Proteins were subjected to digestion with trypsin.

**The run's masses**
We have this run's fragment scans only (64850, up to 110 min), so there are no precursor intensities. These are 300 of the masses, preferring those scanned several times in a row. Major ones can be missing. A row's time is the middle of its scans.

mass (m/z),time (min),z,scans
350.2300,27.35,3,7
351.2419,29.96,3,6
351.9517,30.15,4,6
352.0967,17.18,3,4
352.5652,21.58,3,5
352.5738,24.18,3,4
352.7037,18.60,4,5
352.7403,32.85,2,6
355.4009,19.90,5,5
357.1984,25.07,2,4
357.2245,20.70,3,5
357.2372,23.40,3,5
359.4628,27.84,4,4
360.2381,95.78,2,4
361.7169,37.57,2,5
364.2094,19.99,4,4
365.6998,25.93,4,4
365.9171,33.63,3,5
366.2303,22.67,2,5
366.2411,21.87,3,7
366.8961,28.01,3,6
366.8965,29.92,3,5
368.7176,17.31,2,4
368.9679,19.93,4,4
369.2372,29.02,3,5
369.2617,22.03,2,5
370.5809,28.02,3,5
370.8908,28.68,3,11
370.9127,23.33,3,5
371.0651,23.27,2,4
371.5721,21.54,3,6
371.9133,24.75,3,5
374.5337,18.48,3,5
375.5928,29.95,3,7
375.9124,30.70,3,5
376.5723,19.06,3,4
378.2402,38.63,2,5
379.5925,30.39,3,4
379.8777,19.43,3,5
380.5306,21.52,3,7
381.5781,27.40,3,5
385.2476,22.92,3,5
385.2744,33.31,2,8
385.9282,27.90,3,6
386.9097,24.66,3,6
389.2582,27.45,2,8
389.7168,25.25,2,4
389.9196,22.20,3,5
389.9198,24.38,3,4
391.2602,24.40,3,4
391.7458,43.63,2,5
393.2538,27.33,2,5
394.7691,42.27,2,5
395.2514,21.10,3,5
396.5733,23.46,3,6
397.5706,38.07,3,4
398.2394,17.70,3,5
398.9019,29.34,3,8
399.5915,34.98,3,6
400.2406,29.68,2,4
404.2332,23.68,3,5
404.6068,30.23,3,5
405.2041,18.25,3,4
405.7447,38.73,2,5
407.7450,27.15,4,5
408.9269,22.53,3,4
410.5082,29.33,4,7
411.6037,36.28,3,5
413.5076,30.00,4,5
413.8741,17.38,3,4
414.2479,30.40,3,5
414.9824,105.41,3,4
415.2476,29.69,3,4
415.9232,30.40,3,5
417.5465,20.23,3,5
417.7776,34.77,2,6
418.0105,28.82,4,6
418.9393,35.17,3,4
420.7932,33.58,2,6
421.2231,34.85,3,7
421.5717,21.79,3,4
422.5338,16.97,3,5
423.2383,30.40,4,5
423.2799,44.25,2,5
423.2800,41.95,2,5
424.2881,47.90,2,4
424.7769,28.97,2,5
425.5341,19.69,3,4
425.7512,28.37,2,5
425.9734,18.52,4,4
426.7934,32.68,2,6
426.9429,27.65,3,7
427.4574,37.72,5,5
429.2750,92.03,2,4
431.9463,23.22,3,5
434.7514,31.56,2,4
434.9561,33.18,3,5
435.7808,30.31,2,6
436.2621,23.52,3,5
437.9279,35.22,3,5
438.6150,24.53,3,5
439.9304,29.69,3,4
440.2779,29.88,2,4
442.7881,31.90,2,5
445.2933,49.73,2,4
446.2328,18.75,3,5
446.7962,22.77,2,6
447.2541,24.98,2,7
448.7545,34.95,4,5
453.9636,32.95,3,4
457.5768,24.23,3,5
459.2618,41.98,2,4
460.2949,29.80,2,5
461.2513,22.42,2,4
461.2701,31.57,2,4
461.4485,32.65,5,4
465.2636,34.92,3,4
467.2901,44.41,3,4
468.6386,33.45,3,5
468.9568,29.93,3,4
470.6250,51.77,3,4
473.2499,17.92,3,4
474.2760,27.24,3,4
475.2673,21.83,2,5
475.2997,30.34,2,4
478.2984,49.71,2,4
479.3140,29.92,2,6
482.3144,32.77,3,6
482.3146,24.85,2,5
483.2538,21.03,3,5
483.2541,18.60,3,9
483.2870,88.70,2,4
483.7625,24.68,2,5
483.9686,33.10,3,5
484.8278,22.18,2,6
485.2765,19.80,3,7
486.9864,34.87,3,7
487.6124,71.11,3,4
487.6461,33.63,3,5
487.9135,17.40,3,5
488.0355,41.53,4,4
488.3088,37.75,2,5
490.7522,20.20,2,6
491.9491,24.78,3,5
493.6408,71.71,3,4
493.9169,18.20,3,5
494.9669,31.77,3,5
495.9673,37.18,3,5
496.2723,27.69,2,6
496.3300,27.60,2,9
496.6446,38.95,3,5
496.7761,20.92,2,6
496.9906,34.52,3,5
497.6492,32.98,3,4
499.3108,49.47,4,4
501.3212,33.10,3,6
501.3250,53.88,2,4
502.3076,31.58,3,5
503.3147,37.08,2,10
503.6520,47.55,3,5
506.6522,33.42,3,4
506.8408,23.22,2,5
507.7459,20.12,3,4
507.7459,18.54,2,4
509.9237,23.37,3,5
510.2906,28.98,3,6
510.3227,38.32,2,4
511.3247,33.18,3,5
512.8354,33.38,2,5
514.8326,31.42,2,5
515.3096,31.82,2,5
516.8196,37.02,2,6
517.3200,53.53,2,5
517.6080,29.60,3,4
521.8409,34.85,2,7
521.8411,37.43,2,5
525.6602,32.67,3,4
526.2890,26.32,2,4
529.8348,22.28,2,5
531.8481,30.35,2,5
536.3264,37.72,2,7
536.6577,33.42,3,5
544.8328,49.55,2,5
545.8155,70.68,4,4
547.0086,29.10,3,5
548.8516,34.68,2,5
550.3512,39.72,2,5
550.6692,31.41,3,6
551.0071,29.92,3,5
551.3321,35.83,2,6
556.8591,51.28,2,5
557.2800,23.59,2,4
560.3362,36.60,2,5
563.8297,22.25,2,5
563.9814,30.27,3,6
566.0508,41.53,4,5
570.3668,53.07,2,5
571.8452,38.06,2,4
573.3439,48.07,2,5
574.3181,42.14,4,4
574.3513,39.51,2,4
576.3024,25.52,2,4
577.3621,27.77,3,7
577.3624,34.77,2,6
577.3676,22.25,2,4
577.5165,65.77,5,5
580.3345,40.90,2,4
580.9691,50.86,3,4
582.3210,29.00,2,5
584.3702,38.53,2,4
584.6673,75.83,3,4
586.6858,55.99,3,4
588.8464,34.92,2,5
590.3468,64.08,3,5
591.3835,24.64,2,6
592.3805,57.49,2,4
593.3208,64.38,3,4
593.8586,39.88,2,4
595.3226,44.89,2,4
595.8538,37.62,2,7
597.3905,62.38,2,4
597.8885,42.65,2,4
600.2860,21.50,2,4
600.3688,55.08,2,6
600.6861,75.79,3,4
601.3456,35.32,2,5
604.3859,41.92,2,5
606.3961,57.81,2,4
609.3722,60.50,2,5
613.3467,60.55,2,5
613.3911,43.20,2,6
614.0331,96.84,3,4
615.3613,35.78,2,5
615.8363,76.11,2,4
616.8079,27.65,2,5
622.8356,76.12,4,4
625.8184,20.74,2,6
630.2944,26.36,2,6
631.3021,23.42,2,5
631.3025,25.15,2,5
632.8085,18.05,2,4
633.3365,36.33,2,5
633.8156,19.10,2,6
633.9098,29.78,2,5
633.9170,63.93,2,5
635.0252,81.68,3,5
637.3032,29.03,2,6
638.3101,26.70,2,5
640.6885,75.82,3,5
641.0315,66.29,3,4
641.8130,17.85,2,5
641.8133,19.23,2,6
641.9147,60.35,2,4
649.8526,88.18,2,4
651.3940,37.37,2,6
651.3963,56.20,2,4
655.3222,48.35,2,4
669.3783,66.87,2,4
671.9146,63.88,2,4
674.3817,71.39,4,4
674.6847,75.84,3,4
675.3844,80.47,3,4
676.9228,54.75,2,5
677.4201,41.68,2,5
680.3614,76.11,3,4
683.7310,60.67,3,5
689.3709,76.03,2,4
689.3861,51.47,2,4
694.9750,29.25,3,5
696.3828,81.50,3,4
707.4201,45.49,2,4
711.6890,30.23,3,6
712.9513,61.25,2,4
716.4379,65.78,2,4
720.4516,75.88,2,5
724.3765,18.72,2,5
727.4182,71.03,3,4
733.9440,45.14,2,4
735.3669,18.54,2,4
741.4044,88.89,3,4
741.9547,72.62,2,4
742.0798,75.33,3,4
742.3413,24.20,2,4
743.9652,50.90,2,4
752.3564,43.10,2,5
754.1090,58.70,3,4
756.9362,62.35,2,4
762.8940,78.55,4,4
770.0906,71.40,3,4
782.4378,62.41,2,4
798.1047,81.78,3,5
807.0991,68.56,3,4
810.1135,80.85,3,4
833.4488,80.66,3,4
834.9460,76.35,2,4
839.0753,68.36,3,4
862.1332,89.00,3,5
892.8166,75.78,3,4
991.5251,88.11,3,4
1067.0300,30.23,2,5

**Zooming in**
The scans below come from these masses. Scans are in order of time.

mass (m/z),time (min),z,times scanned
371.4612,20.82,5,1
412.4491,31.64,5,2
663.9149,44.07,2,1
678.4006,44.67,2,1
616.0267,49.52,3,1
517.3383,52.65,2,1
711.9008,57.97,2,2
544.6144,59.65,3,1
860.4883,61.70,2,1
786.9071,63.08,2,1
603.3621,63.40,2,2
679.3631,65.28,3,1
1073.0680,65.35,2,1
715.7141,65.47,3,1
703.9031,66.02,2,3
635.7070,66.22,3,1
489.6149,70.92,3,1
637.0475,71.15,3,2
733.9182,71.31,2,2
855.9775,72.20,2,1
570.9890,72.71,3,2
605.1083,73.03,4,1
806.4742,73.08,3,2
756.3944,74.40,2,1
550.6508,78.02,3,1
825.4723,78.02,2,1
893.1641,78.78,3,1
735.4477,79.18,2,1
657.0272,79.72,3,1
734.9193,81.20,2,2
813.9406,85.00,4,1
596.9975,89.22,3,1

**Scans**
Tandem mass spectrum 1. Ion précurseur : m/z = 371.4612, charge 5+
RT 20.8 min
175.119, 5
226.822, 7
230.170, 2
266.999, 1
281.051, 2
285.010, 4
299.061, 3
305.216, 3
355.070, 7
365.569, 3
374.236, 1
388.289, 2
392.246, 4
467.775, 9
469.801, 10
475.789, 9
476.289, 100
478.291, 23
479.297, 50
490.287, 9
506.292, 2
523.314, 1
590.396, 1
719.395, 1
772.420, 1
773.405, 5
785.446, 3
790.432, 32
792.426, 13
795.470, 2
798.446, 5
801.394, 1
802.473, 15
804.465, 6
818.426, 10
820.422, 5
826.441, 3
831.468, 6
Matches: no confident match

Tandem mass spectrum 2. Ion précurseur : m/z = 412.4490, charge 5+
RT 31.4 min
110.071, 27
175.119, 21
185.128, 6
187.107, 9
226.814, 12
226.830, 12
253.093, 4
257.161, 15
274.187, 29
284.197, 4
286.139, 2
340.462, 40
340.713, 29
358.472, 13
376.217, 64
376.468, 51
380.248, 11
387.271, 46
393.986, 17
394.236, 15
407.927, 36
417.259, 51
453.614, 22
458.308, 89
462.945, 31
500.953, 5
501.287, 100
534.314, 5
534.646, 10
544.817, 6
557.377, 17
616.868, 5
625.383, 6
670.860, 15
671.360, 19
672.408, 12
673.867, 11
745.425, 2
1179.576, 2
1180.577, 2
Matches: {"(tmtpro)-RK(tmtpro)NNQHDVAIVR": 0.99}
Interpreted peaks:
110.071 → imm H
175.119 → y(1)
185.128 → int(AI)
253.093 → int(HD)
257.161 → y(2)-NH3
274.187 → y(2)
284.197 → int(VAI)
286.139 → int(DVA)
387.271 → y(3)
417.259 → b(5) 3+
458.308 → y(4)
462.945 → b(6) 3+
501.287 → b(7) 3+
534.314 → b(8) 3+
534.646 → b(8) 3+ isotope
557.377 → y(5)
616.868 → b(5)-NH3 2+
625.383 → b(5) 2+
672.408 → y(6)

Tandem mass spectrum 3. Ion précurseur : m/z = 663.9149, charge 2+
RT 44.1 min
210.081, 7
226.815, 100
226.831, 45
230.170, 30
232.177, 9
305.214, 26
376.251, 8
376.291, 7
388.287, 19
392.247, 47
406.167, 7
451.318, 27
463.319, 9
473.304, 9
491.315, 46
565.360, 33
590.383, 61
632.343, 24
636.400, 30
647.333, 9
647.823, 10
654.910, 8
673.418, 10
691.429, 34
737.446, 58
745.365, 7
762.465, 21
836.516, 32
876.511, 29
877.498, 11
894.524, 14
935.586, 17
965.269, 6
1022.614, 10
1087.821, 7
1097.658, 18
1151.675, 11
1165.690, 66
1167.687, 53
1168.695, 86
Matches: {"(tmtpro)-SVVTANK(tmtpro)": 0.99}
Interpreted peaks:
305.214 → whole tag
392.247 → b(1)
451.318 → y(1)
463.319 → a(2)
473.304 → b(2)-H2O
491.315 → b(2)
565.360 → y(2)
590.383 → b(3)
636.400 → y(3)
654.910 → prec-H2O 2+
673.418 → b(4)-H2O
691.429 → b(4)
737.446 → y(4)
762.465 → b(5)
836.516 → y(5)
876.511 → b(6)
935.586 → y(6)

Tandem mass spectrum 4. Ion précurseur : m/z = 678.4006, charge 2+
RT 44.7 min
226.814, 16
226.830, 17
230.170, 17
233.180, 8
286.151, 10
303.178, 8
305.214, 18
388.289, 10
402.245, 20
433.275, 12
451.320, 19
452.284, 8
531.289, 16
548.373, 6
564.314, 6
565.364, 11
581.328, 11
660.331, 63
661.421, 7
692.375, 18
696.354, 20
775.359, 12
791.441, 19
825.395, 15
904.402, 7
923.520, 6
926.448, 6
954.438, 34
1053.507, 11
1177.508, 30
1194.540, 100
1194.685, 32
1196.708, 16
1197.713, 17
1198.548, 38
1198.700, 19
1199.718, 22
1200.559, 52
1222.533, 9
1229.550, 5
Matches: {"(tmtpro)-QMQVGGK(tmtpro)": 0.90}
Interpreted peaks:
305.214 → whole tag
433.275 → b(1)
451.320 → y(1)
564.314 → b(2)
565.364 → y(3)
692.375 → b(3)
791.441 → b(4)
923.520 → y(6)

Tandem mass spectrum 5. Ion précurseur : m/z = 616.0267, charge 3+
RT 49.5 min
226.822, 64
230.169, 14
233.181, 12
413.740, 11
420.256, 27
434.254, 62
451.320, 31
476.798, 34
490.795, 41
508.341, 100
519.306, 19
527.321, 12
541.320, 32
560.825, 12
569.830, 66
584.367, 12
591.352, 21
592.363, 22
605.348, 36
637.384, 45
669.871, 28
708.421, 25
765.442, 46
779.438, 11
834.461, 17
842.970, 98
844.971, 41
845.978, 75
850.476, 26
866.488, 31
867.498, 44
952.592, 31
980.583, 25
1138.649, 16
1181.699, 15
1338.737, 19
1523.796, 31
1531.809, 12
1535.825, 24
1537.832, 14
Matches: {"(tmtpro)-RYTAAITGAEGK(tmtpro)": 0.99}
Interpreted peaks:
434.254 → b(5) 2+
451.320 → y(1)
490.795 → b(6) 2+
508.341 → y(2)
541.320 → b(7) 2+
560.825 → b(8)-H2O 2+
569.830 → b(8) 2+
605.348 → b(9) 2+
637.384 → y(3)
669.871 → b(10) 2+
708.421 → y(4)
765.442 → y(5)
779.438 → b(4)-NH3
850.476 → b(5)-NH3
866.488 → y(6)
867.498 → b(5)
952.592 → a(6)
980.583 → b(6)
1138.649 → b(8)
1338.737 → b(10)

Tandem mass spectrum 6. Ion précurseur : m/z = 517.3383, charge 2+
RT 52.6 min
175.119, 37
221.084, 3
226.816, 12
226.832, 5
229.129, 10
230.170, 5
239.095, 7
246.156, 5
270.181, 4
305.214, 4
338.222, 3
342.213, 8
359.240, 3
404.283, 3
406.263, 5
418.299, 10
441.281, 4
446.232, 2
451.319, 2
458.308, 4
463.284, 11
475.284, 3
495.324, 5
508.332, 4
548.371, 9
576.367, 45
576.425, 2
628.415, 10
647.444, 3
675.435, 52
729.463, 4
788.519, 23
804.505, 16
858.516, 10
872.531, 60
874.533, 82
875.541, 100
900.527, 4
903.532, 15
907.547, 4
Matches: {"(tmtpro)-TGIVLAR": 0.99}
Interpreted peaks:
175.119 → y(1)
229.129 → y(2)-NH3
246.156 → y(2)
270.181 → int(GIV)
305.214 → whole tag
342.213 → y(3)-NH3
359.240 → y(3)
406.263 → b(1)
441.281 → y(4)-NH3
458.308 → y(4)
463.284 → b(2)
508.332 → prec-H2O 2+
548.371 → a(3)
576.367 → b(3)
628.415 → y(6)
647.444 → a(4)
675.435 → b(4)
788.519 → b(5)

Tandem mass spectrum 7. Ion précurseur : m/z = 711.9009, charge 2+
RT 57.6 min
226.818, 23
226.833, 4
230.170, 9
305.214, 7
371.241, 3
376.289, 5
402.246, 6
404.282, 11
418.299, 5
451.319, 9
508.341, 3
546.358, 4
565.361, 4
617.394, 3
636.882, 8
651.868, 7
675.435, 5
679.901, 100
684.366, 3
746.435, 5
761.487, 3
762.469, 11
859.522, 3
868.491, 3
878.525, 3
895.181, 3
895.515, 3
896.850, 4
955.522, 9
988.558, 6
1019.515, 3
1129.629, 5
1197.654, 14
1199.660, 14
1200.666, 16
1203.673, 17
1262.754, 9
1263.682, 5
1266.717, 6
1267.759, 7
Matches: {"(tmtpro)-VSLASPEM(ox)IR": 0.90}
Interpreted peaks:
305.214 → whole tag
371.241 → y(3)-CH4SO
376.289 → a(1)
404.282 → b(1)
675.435 → b(4)
679.901 → prec-CH4SO 2+
684.366 → y(6)-CH4SO
762.469 → b(5)
859.522 → b(6)
868.491 → y(8)-CH4SO
955.522 → y(9)-CH4SO
988.558 → b(7)
1019.515 → y(9)

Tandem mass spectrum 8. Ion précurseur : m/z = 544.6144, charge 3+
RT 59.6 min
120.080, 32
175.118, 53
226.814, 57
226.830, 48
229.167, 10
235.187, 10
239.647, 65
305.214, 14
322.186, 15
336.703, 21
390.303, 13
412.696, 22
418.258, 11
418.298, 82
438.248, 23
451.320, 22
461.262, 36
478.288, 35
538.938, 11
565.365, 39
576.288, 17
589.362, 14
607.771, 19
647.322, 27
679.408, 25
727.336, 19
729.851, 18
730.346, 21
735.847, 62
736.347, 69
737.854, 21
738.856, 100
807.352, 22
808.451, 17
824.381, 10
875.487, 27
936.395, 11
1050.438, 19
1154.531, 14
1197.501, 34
Matches: {"(tmtpro)-LFNEC(cam)ADFRR": 0.99}
Interpreted peaks:
120.080 → imm F
175.118 → y(1)
239.647 → y(3) 2+
305.214 → whole tag
390.303 → a(1)
412.696 → y(6) 2+
418.298 → b(1)
461.262 → y(3)-NH3
478.288 → y(3)
538.938 → prec-NH3 3+
565.365 → b(2)
576.288 → y(4)-NH3
607.771 → y(9) 2+
647.322 → y(5)-NH3
679.408 → b(3)
807.352 → y(6)-NH3
808.451 → b(4)
824.381 → y(6)
936.395 → y(7)-NH3
1050.438 → y(8)-NH3
1197.501 → y(9)-NH3

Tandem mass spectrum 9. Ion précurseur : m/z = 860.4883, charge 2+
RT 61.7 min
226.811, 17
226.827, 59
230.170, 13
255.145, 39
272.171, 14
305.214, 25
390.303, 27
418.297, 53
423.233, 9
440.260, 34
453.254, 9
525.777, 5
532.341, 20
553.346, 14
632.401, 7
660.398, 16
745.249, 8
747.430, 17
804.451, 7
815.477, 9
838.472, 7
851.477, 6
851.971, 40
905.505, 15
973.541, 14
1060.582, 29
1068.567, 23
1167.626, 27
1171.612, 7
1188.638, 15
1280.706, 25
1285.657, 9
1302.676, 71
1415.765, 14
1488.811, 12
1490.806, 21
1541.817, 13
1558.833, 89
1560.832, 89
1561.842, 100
Matches: {"(tmtpro)-INQSGTYVLPAPR": 0.99}
Interpreted peaks:
255.145 → y(2)-NH3
272.171 → y(2)
305.214 → whole tag
390.303 → a(1)
418.297 → b(1)
423.233 → y(4)-NH3
440.260 → y(4)
532.341 → b(2)
553.346 → y(5)
632.401 → a(3)
660.398 → b(3)
747.430 → b(4)
804.451 → b(5)
815.477 → y(7)
851.477 → prec-H2O 2+
851.971 → prec-NH3 2+
905.505 → b(6)
973.541 → y(9)
1060.582 → y(10)
1068.567 → b(7)
1167.626 → b(8)
1171.612 → y(11)-NH3
1188.638 → y(11)
1280.706 → b(9)
1285.657 → y(12)-NH3
1302.676 → y(12)

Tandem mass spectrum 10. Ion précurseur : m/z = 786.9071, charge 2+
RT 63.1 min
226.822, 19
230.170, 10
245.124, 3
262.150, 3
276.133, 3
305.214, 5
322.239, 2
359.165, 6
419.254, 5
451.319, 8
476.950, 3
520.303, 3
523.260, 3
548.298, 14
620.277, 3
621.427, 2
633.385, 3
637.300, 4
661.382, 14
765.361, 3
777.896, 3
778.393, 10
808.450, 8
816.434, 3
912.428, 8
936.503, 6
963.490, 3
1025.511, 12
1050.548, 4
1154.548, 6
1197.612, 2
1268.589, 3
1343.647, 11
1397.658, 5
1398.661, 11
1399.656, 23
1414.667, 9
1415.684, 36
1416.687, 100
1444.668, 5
Matches: {"(tmtpro)-NEIFQNFNSR": 0.99}
Interpreted peaks:
245.124 → y(2)-NH3
262.150 → y(2)
305.214 → whole tag
359.165 → y(3)-NH3
419.254 → b(1)
520.303 → a(2)
523.260 → y(4)
548.298 → b(2)
620.277 → y(5)-NH3
633.385 → a(3)
637.300 → y(5)
661.382 → b(3)
765.361 → y(6)
777.896 → prec-H2O 2+
778.393 → prec-NH3 2+
808.450 → b(4)
912.428 → y(7)
936.503 → b(5)
1025.511 → y(8)
1050.548 → b(6)
1154.548 → y(9)
1197.612 → b(7)

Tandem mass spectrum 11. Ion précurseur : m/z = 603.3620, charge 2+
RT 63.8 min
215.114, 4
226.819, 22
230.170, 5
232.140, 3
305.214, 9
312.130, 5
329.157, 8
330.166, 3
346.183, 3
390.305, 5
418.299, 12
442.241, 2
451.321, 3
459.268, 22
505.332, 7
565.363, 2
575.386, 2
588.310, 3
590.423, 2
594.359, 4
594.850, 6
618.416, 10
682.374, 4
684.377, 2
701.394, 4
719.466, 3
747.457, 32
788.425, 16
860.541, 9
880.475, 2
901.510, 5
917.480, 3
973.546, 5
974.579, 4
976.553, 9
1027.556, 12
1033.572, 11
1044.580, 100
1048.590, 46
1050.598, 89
Matches: {"(tmtpro)-LSLELNGR": 0.99}
Interpreted peaks:
215.114 → y(2)-NH3
232.140 → y(2)
305.214 → whole tag
329.157 → y(3)-NH3
330.166 → int(SLE)
346.183 → y(3)
390.305 → a(1)
418.299 → b(1)
442.241 → y(4)-NH3
459.268 → y(4)
505.332 → b(2)
588.310 → y(5)
590.423 → a(3)
594.359 → prec-H2O 2+
594.850 → prec-NH3 2+
618.416 → b(3)
701.394 → y(6)
719.466 → a(4)
747.457 → b(4)
788.425 → y(7)
860.541 → b(5)
974.579 → b(6)

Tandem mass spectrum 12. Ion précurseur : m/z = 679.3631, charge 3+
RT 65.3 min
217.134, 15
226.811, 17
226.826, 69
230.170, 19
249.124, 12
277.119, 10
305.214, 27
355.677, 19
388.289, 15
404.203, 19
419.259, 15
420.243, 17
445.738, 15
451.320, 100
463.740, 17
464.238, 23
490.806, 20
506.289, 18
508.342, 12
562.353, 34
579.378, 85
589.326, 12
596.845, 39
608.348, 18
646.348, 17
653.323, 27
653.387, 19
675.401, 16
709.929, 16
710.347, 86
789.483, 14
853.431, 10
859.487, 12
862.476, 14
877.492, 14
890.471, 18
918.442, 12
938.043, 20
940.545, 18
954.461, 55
Matches: {"(tmtpro)-NSM(ox)GPFFEQVQK(tmtpro)": 0.99}
Interpreted peaks:
249.124 → int(FE-CO)
277.119 → int(FE)
305.214 → whole tag
419.259 → b(1)
451.320 → y(1)
506.289 → b(2)
562.353 → y(2)-NH3
579.378 → y(2)
589.326 → b(3)-CH4SO
646.348 → b(4)-CH4SO
653.323 → b(3)
710.347 → b(4)
789.483 → y(4)-NH3
890.471 → b(6)-CH4SO
954.461 → b(6)

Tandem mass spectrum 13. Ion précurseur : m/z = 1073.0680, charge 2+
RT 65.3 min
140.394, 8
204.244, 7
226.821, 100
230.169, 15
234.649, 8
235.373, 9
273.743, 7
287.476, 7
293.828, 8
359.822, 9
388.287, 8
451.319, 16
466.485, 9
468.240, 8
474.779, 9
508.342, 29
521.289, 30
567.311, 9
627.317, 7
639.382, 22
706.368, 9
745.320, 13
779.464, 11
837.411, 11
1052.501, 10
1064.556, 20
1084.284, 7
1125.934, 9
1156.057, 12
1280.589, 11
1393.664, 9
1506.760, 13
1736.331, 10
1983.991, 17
Matches: {"(tmtpro)-TDGQMTNNNLLMGK(tmtpro)": 0.99}
Interpreted peaks:
451.319 → y(1)
508.342 → y(2)
521.289 → b(2)
639.382 → y(3)
706.368 → b(4)
837.411 → b(5)
1052.501 → b(7)
1064.556 → prec-NH3 2+
1280.589 → b(9)
1393.664 → b(10)
1506.760 → b(11)

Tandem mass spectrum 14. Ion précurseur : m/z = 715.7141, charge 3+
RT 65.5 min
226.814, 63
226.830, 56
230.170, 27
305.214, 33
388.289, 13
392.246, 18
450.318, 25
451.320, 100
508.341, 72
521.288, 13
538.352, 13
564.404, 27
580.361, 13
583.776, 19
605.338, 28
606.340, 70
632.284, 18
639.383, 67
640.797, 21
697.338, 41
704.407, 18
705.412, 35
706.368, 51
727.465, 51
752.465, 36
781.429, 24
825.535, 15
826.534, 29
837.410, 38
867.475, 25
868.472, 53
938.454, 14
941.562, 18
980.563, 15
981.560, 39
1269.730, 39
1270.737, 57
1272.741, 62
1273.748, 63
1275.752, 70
Same neutral mass as scan 13, in a different charge state and at about the same time. Shared peaks include that scan's b(2), b(4), b(5), y(1), y(2) and y(3).
Matches: {"(tmtpro)-TDGQMTNNNLLMGK(tmtpro)": 0.99}
Interpreted peaks:
305.214 → whole tag
451.320 → y(1)
508.341 → y(2)
521.288 → b(2)
639.383 → y(3)
706.368 → b(4)
752.465 → y(4)
837.410 → b(5)
938.454 → b(6)
Probable second peptide in the scan: (tmtpro)-SVDVYLK(tmtpro)/2 at m/z 716.44, with y(2) 564.404, b(3) 606.340, b(4) 705.412, y(3) 727.465, y(4) 826.534, b(5) 868.472, y(5) 941.562, b(6) 981.560

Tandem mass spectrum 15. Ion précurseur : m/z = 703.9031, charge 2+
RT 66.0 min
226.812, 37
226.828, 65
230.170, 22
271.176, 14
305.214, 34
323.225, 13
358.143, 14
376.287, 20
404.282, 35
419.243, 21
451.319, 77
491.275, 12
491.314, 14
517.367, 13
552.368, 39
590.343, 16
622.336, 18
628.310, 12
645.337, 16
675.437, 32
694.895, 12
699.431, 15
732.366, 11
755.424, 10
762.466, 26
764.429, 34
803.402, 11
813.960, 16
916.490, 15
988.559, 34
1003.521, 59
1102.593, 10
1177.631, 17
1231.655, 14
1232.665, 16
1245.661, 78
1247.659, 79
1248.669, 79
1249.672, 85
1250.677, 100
Compared with scan 7, this peptide measures about 16.00 Da lighter. Recurring here: that scan's b(1), b(4), b(5) and b(7). Shifted by that mass: scan 7's y(9) to 1003.521.
Matches: {"(tmtpro)-VSLASPEMIR": 0.99}
Interpreted peaks:
271.176 → y(2)-NH3
305.214 → whole tag
358.143 → int(PEM)
376.287 → a(1)
404.282 → b(1)
419.243 → y(3)
491.314 → b(2)
628.310 → y(5)-NH3
645.337 → y(5)
675.437 → b(4)
694.895 → prec-H2O 2+
732.366 → y(6)
762.466 → b(5)
803.402 → y(7)
916.490 → y(8)
988.559 → b(7)
1003.521 → y(9)

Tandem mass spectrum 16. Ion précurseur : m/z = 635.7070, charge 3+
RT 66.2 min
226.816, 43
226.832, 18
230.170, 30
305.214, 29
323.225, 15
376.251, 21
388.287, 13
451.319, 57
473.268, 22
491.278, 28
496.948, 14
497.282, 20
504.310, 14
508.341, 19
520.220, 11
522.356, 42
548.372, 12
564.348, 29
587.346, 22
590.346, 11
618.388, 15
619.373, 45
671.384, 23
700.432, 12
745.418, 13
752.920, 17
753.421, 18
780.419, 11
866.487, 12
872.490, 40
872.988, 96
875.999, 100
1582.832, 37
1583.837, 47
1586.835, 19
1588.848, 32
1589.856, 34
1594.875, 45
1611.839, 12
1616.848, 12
Matches: {"(tmtpro)-AQFEK(tmtpro)EYLLR": 0.90}
Interpreted peaks:
305.214 → whole tag
376.251 → b(1)
504.310 → b(2)
564.348 → y(4)
671.384 → b(6) 2+
752.920 → b(7) 2+
753.421 → b(7) 2+ isotope
780.419 → b(4)

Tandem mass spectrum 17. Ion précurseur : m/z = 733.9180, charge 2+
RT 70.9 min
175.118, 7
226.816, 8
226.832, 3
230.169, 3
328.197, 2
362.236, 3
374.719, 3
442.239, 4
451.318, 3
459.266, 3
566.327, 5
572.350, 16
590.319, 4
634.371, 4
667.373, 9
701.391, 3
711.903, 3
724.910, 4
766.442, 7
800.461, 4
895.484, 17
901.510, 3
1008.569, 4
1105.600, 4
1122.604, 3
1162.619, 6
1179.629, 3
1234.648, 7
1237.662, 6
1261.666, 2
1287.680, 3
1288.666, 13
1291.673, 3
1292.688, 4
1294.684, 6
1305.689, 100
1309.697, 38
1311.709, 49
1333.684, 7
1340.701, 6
Matches: {"(tmtpro)-GGFTVELNGIR": 0.99}
Interpreted peaks:
175.118 → y(1)
328.197 → y(3)-NH3
362.236 → b(1)
442.239 → y(4)-NH3
459.266 → y(4)
566.327 → b(3)
572.350 → y(5)
667.373 → b(4)
701.391 → y(6)
724.910 → prec-H2O 2+
766.442 → b(5)
800.461 → y(7)
895.484 → b(6)
901.510 → y(8)
1008.569 → b(7)
1105.600 → y(10)
1122.604 → b(8)
1179.629 → b(9)

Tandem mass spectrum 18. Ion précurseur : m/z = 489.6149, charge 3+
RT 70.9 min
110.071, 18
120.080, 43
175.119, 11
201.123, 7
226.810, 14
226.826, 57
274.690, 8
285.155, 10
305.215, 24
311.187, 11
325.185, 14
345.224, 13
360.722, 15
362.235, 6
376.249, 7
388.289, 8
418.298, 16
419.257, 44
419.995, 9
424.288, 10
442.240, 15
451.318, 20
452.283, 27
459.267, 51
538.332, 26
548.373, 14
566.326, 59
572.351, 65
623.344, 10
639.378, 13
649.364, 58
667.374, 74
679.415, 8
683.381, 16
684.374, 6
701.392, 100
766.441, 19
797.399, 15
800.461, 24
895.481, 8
The same neutral mass as scan 17, at another charge and at about the same time. Shared peaks include that scan's b(4), b(5), b(6), y(1), y(4), y(5), y(6) and y(7).
Matches: {"(tmtpro)-GGFTVELNGIR": 0.99}
Interpreted peaks:
120.080 → imm F
175.119 → y(1)
201.123 → int(TV)
285.155 → int(LNG)
305.215 → whole tag
345.224 → y(3)
362.235 → b(1)
419.257 → b(2)
442.240 → y(4)-NH3
459.267 → y(4)
538.332 → a(3)
566.326 → b(3)
572.351 → y(5)
639.378 → a(4)
649.364 → b(4)-H2O
667.374 → b(4)
683.381 → y(6)-H2O
701.392 → y(6)
766.441 → b(5)
800.461 → y(7)
895.481 → b(6)

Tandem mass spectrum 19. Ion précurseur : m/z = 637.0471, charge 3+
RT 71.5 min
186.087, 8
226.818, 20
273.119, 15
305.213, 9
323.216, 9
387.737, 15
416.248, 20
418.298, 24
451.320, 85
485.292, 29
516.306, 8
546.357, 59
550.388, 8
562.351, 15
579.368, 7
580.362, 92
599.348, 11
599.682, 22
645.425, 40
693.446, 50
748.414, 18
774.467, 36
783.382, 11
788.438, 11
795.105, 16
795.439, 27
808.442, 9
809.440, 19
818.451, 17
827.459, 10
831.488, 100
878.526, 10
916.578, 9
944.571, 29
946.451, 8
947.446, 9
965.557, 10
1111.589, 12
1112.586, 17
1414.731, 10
Matches: {"(tmtpro)-LQVEGLSGQLEK(tmtpro)": 0.99}
Interpreted peaks:
186.087 → int(GQ)
273.119 → int(SGQ)
305.213 → whole tag
418.298 → b(1)
451.320 → y(1)
546.357 → b(2)
562.351 → y(2)-H2O
580.362 → y(2)
645.425 → b(3)
693.446 → y(3)
774.467 → b(4)
831.488 → b(5)
878.526 → y(5)
916.578 → a(6)
944.571 → b(6)
965.557 → y(6)

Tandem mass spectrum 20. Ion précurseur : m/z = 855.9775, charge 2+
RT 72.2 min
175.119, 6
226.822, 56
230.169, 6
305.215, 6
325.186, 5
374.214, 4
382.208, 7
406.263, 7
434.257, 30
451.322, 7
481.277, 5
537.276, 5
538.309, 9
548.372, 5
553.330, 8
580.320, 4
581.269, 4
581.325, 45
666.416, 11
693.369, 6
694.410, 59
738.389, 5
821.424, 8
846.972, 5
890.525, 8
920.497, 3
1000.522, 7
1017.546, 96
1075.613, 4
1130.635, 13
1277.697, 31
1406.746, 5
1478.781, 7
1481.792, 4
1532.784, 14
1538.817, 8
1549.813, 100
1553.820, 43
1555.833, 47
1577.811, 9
Matches: {"(tmtpro)-EFIPVQGVYAAGR": 0.99}
Interpreted peaks:
175.119 → y(1)
305.215 → whole tag
325.186 → int(PVQ)
374.214 → y(4)
382.208 → int(PVQG)
406.263 → a(1)
434.257 → b(1)
481.277 → int(PVQGV)
537.276 → y(5)
553.330 → a(2)
581.325 → b(2)
666.416 → a(3)
693.369 → y(7)
694.410 → b(3)
821.424 → y(8)
846.972 → prec-H2O 2+
890.525 → b(5)
920.497 → y(9)
1000.522 → y(10)-NH3
1017.546 → y(10)
1075.613 → b(7)
1130.635 → y(11)
1277.697 → y(12)

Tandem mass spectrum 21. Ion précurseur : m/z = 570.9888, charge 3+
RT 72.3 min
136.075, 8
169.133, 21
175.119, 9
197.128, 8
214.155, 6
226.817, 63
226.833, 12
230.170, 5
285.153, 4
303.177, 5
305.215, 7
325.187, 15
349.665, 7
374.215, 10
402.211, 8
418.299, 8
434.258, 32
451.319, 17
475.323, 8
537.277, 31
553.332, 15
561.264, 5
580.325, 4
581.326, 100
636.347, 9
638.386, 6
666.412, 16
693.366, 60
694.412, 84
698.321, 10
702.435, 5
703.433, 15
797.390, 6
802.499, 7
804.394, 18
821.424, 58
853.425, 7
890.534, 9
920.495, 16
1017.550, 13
The same neutral mass as scan 20, at another charge and at about the same time. Shared peaks include that scan's b(5), y(1), y(4), y(5), y(7), y(8), y(9) and y(10).
Matches: {"(tmtpro)-EFIPVQGVYAAGR": 0.99}
Interpreted peaks:
136.075 → imm Y
169.133 → int(PV-CO)
175.119 → y(1)
197.128 → int(PV)
285.153 → int(VQG)
303.177 → y(3)
305.215 → whole tag
325.187 → int(PVQ)
374.215 → y(4)
434.258 → b(1)
537.277 → y(5)
553.332 → a(2)
581.326 → b(2)
636.347 → y(6)
666.412 → a(3)
693.366 → y(7)
694.412 → b(3)
804.394 → y(8)-NH3
821.424 → y(8)
890.534 → b(5)
920.495 → y(9)
1017.550 → y(10)

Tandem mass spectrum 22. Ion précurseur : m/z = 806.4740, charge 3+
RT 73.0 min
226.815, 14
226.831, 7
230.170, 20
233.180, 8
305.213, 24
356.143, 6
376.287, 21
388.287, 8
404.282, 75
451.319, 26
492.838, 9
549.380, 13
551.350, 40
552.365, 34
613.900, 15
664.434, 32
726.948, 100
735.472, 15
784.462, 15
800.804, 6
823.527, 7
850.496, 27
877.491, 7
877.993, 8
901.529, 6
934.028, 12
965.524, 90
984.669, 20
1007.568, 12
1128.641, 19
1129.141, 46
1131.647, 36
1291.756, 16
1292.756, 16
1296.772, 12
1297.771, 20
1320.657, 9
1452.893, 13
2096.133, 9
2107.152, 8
Matches: {"(tmtpro)-VFLADDPEEIK(tmtpro)TK(tmtpro)": 0.99}
Interpreted peaks:
305.213 → whole tag
356.143 → int(PEE)
376.287 → a(1)
404.282 → b(1)
451.319 → y(1)
492.838 → y(3) 2+
549.380 → y(4) 2+
551.350 → b(2)
552.365 → y(2)
613.900 → y(5) 2+
664.434 → b(3)
726.948 → y(7) 2+
735.472 → b(4)
784.462 → y(8) 2+
800.804 → prec-NH3 3+
850.496 → b(5)
877.491 → y(10) 2+
877.993 → y(10) 2+ isotope
901.529 → int(PEEIK(tmtpro))
934.028 → y(11) 2+
965.524 → b(6)
984.669 → y(3)
1007.568 → y(12) 2+
1320.657 → b(9)
1452.893 → y(7)

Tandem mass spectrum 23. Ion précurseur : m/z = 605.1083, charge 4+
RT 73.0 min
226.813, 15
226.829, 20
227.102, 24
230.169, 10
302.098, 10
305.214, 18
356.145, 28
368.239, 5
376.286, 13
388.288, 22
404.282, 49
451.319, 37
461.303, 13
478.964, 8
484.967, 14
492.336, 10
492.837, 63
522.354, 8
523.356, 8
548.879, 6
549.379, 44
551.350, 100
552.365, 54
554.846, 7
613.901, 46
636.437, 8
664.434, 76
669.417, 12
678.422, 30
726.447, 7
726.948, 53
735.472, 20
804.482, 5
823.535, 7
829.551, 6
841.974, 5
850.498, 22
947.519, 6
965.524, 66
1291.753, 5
Same neutral mass as scan 22, in a different charge state and at about the same time. Recurring here: that scan's b(5), b(6), y(1), y(2), y(3) 2+, y(4) 2+, y(5) 2+ and y(7) 2+.
Matches: {"(tmtpro)-VFLADDPEEIK(tmtpro)TK(tmtpro)": 0.99}
Interpreted peaks:
227.102 → int(PE)
302.098 → int(ADD)
305.214 → whole tag
356.145 → int(PEE)
376.286 → a(1)
404.282 → b(1)
451.319 → y(1)
484.967 → y(7) 3+
492.837 → y(3) 2+
523.356 → a(2)
549.379 → y(4) 2+
551.350 → b(2)
552.365 → y(2)
613.901 → y(5) 2+
636.437 → a(3)
664.434 → b(3)
669.417 → y(6)-H2O 2+
678.422 → y(6) 2+
726.948 → y(7) 2+
735.472 → b(4)
804.482 → int(EEIK(tmtpro))
841.974 → y(9) 2+
850.498 → b(5)
947.519 → b(6)-H2O
965.524 → b(6)

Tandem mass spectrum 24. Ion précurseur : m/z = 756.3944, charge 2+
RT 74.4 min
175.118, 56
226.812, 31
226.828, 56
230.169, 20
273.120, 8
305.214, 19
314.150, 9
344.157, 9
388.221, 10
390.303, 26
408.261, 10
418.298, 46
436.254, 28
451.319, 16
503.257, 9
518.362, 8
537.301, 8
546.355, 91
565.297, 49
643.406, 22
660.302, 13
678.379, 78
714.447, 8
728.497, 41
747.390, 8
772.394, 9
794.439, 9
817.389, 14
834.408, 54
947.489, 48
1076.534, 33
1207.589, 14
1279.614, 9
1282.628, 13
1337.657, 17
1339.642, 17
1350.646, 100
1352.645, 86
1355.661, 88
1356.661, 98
Matches: {"(tmtpro)-MELPFSAAADR": 0.99}
Interpreted peaks:
175.118 → y(1)
273.120 → y(2)-NH3
305.214 → whole tag
344.157 → y(3)-NH3
408.261 → a(1)
436.254 → b(1)
503.257 → y(5)
537.301 → a(2)
565.297 → b(2)
678.379 → b(3)
747.390 → prec-H2O 2+
817.389 → y(8)-NH3
834.408 → y(8)
947.489 → y(9)
1076.534 → y(10)
1337.657 → b(10)

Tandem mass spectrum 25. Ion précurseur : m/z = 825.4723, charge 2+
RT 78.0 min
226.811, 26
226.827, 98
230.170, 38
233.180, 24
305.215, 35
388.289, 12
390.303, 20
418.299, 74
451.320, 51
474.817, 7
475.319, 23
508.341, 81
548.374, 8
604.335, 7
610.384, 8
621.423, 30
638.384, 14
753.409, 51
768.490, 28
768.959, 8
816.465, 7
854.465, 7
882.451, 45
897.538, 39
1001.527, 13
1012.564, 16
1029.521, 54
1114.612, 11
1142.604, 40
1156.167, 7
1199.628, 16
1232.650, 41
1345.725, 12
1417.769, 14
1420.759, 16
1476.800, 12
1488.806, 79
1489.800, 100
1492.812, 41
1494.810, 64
Matches: {"(tmtpro)-LGYDEFLGK(tmtpro)": 0.99}
Interpreted peaks:
305.215 → whole tag
390.303 → a(1)
418.299 → b(1)
451.320 → y(1)
475.319 → b(2)
508.341 → y(2)
610.384 → a(3)
621.423 → y(3)
638.384 → b(3)
753.409 → b(4)
768.490 → y(4)
816.465 → prec-H2O 2+
882.451 → b(5)
897.538 → y(5)
1001.527 → a(6)
1012.564 → y(6)
1029.521 → b(6)
1114.612 → a(7)
1142.604 → b(7)
1199.628 → b(8)
1232.650 → y(8)

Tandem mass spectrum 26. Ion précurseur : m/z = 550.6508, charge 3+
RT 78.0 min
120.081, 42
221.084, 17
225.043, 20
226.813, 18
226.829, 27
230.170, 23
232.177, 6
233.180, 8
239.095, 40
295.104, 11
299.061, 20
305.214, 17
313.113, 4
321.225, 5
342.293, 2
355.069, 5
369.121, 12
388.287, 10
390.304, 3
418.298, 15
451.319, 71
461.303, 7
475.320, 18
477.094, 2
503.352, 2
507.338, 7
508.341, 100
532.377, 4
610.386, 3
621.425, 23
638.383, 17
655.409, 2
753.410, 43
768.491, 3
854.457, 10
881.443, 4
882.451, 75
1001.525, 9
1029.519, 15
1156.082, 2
Same neutral mass as scan 25, in a different charge state and at about the same time. Recurring here: that scan's b(3), b(4), b(5), b(6), y(1), y(2), y(3) and y(4).
Matches: {"(tmtpro)-LGYDEFLGK(tmtpro)": 0.99}
Interpreted peaks:
120.081 → imm F
305.214 → whole tag
390.304 → a(1)
418.298 → b(1)
451.319 → y(1)
475.320 → b(2)
508.341 → y(2)
610.386 → a(3)
621.425 → y(3)
638.383 → b(3)
753.410 → b(4)
768.491 → y(4)
854.457 → a(5)
882.451 → b(5)
1001.525 → a(6)
1029.519 → b(6)

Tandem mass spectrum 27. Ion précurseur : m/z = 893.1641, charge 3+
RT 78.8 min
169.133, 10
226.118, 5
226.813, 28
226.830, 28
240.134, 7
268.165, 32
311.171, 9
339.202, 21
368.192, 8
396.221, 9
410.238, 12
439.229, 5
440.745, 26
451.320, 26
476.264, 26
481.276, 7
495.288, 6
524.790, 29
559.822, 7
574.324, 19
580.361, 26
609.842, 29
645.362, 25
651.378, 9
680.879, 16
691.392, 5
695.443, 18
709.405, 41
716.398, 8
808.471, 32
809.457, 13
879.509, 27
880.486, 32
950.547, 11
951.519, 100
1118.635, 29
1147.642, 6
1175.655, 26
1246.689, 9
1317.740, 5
Matches: {"(tmtpro)-W(kyn)GVSAAAPVAAAAAGPAAAVEEK(tmtpro)": 0.90}
Interpreted peaks:
226.118 → int(AGP)
240.134 → int(AAP)
268.165 → int(APV)
311.171 → int(AAAP)
339.202 → int(AAPV)
410.238 → int(PVAAA)
451.320 → y(1)
481.276 → int(PVAAAA)
495.288 → b(1)
559.822 → y(8) 2+
580.361 → y(2)
651.378 → b(3)
691.392 → y(3)-H2O
709.405 → y(3)
808.471 → y(4)
879.509 → y(5)
880.486 → b(6)
950.547 → y(6)
951.519 → b(7)
1118.635 → y(8)
1147.642 → b(9)
1175.655 → y(9)
1246.689 → y(10)
1317.740 → y(11)

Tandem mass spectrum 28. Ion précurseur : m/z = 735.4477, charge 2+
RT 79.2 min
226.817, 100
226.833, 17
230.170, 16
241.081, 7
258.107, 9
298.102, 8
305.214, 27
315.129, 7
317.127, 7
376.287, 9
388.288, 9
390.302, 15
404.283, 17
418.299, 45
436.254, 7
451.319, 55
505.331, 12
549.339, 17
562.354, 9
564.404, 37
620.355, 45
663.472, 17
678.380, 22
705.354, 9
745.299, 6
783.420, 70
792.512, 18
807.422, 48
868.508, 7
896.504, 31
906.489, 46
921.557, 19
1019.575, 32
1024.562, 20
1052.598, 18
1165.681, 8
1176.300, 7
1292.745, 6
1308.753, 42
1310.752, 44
Matches: {"(tmtpro)-LMEEVLK(tmtpro)": 0.99}
Interpreted peaks:
305.214 → whole tag
390.302 → a(1)
418.299 → b(1)
451.319 → y(1)
549.339 → b(2)
564.404 → y(2)
663.472 → y(3)
678.380 → b(3)
792.512 → y(4)
807.422 → b(4)
906.489 → b(5)
921.557 → y(5)
1019.575 → b(6)
1052.598 → y(6)

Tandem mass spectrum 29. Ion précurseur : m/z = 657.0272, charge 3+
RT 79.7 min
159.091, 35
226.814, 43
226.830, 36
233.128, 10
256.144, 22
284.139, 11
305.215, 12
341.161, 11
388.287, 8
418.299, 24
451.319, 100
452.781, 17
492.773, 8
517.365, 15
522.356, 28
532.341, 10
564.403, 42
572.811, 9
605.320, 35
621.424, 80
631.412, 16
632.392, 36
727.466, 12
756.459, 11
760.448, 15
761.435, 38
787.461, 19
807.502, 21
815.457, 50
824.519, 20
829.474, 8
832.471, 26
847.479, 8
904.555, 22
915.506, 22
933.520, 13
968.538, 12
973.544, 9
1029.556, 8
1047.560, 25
Matches: {"(tmtpro)-DAGGPLWPDSFAK(tmtpro)": 0.99}
Interpreted peaks:
159.091 → imm W
305.215 → whole tag
451.319 → y(1)
522.356 → y(2)
605.320 → b(4)
756.459 → y(4)
787.461 → a(6)
815.457 → b(6)
968.538 → y(6)
Probable second peptide in the scan: (tmtpro)-IGGVESLDAPYLK(tmtpro)/3 at m/z 657.39, with b(3) 532.341, y(2) 564.403, b(4) 631.412, y(3) 727.466, b(5) 760.448, y(4) 824.519, b(6) 847.479

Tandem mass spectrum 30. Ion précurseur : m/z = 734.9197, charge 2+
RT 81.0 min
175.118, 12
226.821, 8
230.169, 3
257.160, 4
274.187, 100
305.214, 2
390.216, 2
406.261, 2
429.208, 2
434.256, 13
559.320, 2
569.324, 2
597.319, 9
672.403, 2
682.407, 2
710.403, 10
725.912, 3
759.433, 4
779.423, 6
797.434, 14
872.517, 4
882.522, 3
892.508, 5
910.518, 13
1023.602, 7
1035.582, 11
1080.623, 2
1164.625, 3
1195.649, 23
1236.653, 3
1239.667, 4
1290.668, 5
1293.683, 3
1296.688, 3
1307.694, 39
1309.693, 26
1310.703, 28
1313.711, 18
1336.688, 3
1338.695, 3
Matches: {"(tmtpro)-EYLSLIGDVR": 0.99}
Interpreted peaks:
175.118 → y(1)
257.160 → y(2)-NH3
274.187 → y(2)
305.214 → whole tag
406.261 → a(1)
429.208 → y(4)-NH3
434.256 → b(1)
559.320 → y(5)
569.324 → a(2)
597.319 → b(2)
672.403 → y(6)
682.407 → a(3)
710.403 → b(3)
725.912 → prec-H2O 2+
759.433 → y(7)
779.423 → b(4)-H2O
797.434 → b(4)
872.517 → y(8)
882.522 → a(5)
892.508 → b(5)-H2O
910.518 → b(5)
1023.602 → b(6)
1035.582 → y(9)
1080.623 → b(7)
1195.649 → b(8)

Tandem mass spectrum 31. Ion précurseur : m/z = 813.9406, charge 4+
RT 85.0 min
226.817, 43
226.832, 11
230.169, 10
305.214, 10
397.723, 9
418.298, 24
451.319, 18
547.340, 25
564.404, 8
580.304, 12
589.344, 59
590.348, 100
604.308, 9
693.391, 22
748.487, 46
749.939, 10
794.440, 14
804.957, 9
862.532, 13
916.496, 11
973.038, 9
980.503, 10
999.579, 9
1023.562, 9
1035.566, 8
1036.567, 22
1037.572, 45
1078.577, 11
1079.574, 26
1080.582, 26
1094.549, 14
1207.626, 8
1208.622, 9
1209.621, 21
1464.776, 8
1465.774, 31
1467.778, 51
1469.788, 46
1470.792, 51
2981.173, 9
Matches: {"(tmtpro)-M(ox)QITGENITLENLYEIAHNPSIK(tmtpro)": 0.99}
Interpreted peaks:
305.214 → whole tag
451.319 → y(1)
564.404 → y(2)
580.304 → b(2)
693.391 → b(3)
748.487 → y(4)
794.440 → b(4)
862.532 → y(5)
916.496 → y(13) 2+
973.038 → y(14) 2+
980.503 → b(6)
1023.562 → y(15) 2+
1094.549 → b(7)
1207.626 → b(8)
1208.622 → b(8) isotope

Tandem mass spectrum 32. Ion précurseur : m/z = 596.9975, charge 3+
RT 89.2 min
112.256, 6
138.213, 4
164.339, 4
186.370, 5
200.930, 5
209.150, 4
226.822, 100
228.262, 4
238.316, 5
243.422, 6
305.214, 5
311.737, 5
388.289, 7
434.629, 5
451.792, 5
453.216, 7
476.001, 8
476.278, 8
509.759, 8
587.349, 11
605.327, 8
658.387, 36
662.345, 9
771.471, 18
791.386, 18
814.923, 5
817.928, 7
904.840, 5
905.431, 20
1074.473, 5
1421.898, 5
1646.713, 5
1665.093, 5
Matches: {"(tmtpro)-GNT(fo)GENLLALLEGR": 0.90}
Interpreted peaks:
305.214 → whole tag
476.278 → b(2)
587.349 → y(5)
605.327 → b(3)
658.387 → y(6)
662.345 → b(4)
771.471 → y(7)
791.386 → b(5)
905.431 → b(6)

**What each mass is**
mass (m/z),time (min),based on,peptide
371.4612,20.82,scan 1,not assigned
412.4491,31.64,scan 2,(tmtpro)-RK(tmtpro)NNQHDVAIVR
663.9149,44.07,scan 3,(tmtpro)-SVVTANK(tmtpro)
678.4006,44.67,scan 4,(tmtpro)-QMQVGGK(tmtpro)
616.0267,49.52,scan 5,(tmtpro)-RYTAAITGAEGK(tmtpro)
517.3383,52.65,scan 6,(tmtpro)-TGIVLAR
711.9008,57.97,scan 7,(tmtpro)-VSLASPEM(ox)IR
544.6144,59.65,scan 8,(tmtpro)-LFNEC(cam)ADFRR
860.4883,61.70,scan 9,(tmtpro)-INQSGTYVLPAPR
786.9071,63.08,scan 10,(tmtpro)-NEIFQNFNSR
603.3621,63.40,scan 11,(tmtpro)-LSLELNGR
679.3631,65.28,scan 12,(tmtpro)-NSM(ox)GPFFEQVQK(tmtpro)
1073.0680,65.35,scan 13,(tmtpro)-TDGQMTNNNLLMGK(tmtpro)
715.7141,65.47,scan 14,(tmtpro)-TDGQMTNNNLLMGK(tmtpro)
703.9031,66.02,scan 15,(tmtpro)-VSLASPEMIR
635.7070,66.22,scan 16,(tmtpro)-AQFEK(tmtpro)EYLLR
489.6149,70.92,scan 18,(tmtpro)-GGFTVELNGIR
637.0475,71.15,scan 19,(tmtpro)-LQVEGLSGQLEK(tmtpro)
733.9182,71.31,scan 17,(tmtpro)-GGFTVELNGIR
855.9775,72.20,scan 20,(tmtpro)-EFIPVQGVYAAGR
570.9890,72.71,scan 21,(tmtpro)-EFIPVQGVYAAGR
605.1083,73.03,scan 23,(tmtpro)-VFLADDPEEIK(tmtpro)TK(tmtpro)
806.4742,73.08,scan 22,(tmtpro)-VFLADDPEEIK(tmtpro)TK(tmtpro)
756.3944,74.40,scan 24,(tmtpro)-MELPFSAAADR
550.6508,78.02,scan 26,(tmtpro)-LGYDEFLGK(tmtpro)
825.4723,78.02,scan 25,(tmtpro)-LGYDEFLGK(tmtpro)
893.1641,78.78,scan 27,(tmtpro)-W(kyn)GVSAAAPVAAAAAGPAAAVEEK(tmtpro)
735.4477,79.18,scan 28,(tmtpro)-LMEEVLK(tmtpro)
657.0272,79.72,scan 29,(tmtpro)-DAGGPLWPDSFAK(tmtpro)
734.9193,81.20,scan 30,(tmtpro)-EYLSLIGDVR
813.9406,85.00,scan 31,(tmtpro)-M(ox)QITGENITLENLYEIAHNPSIK(tmtpro)
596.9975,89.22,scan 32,(tmtpro)-GNT(fo)GENLLALLEGR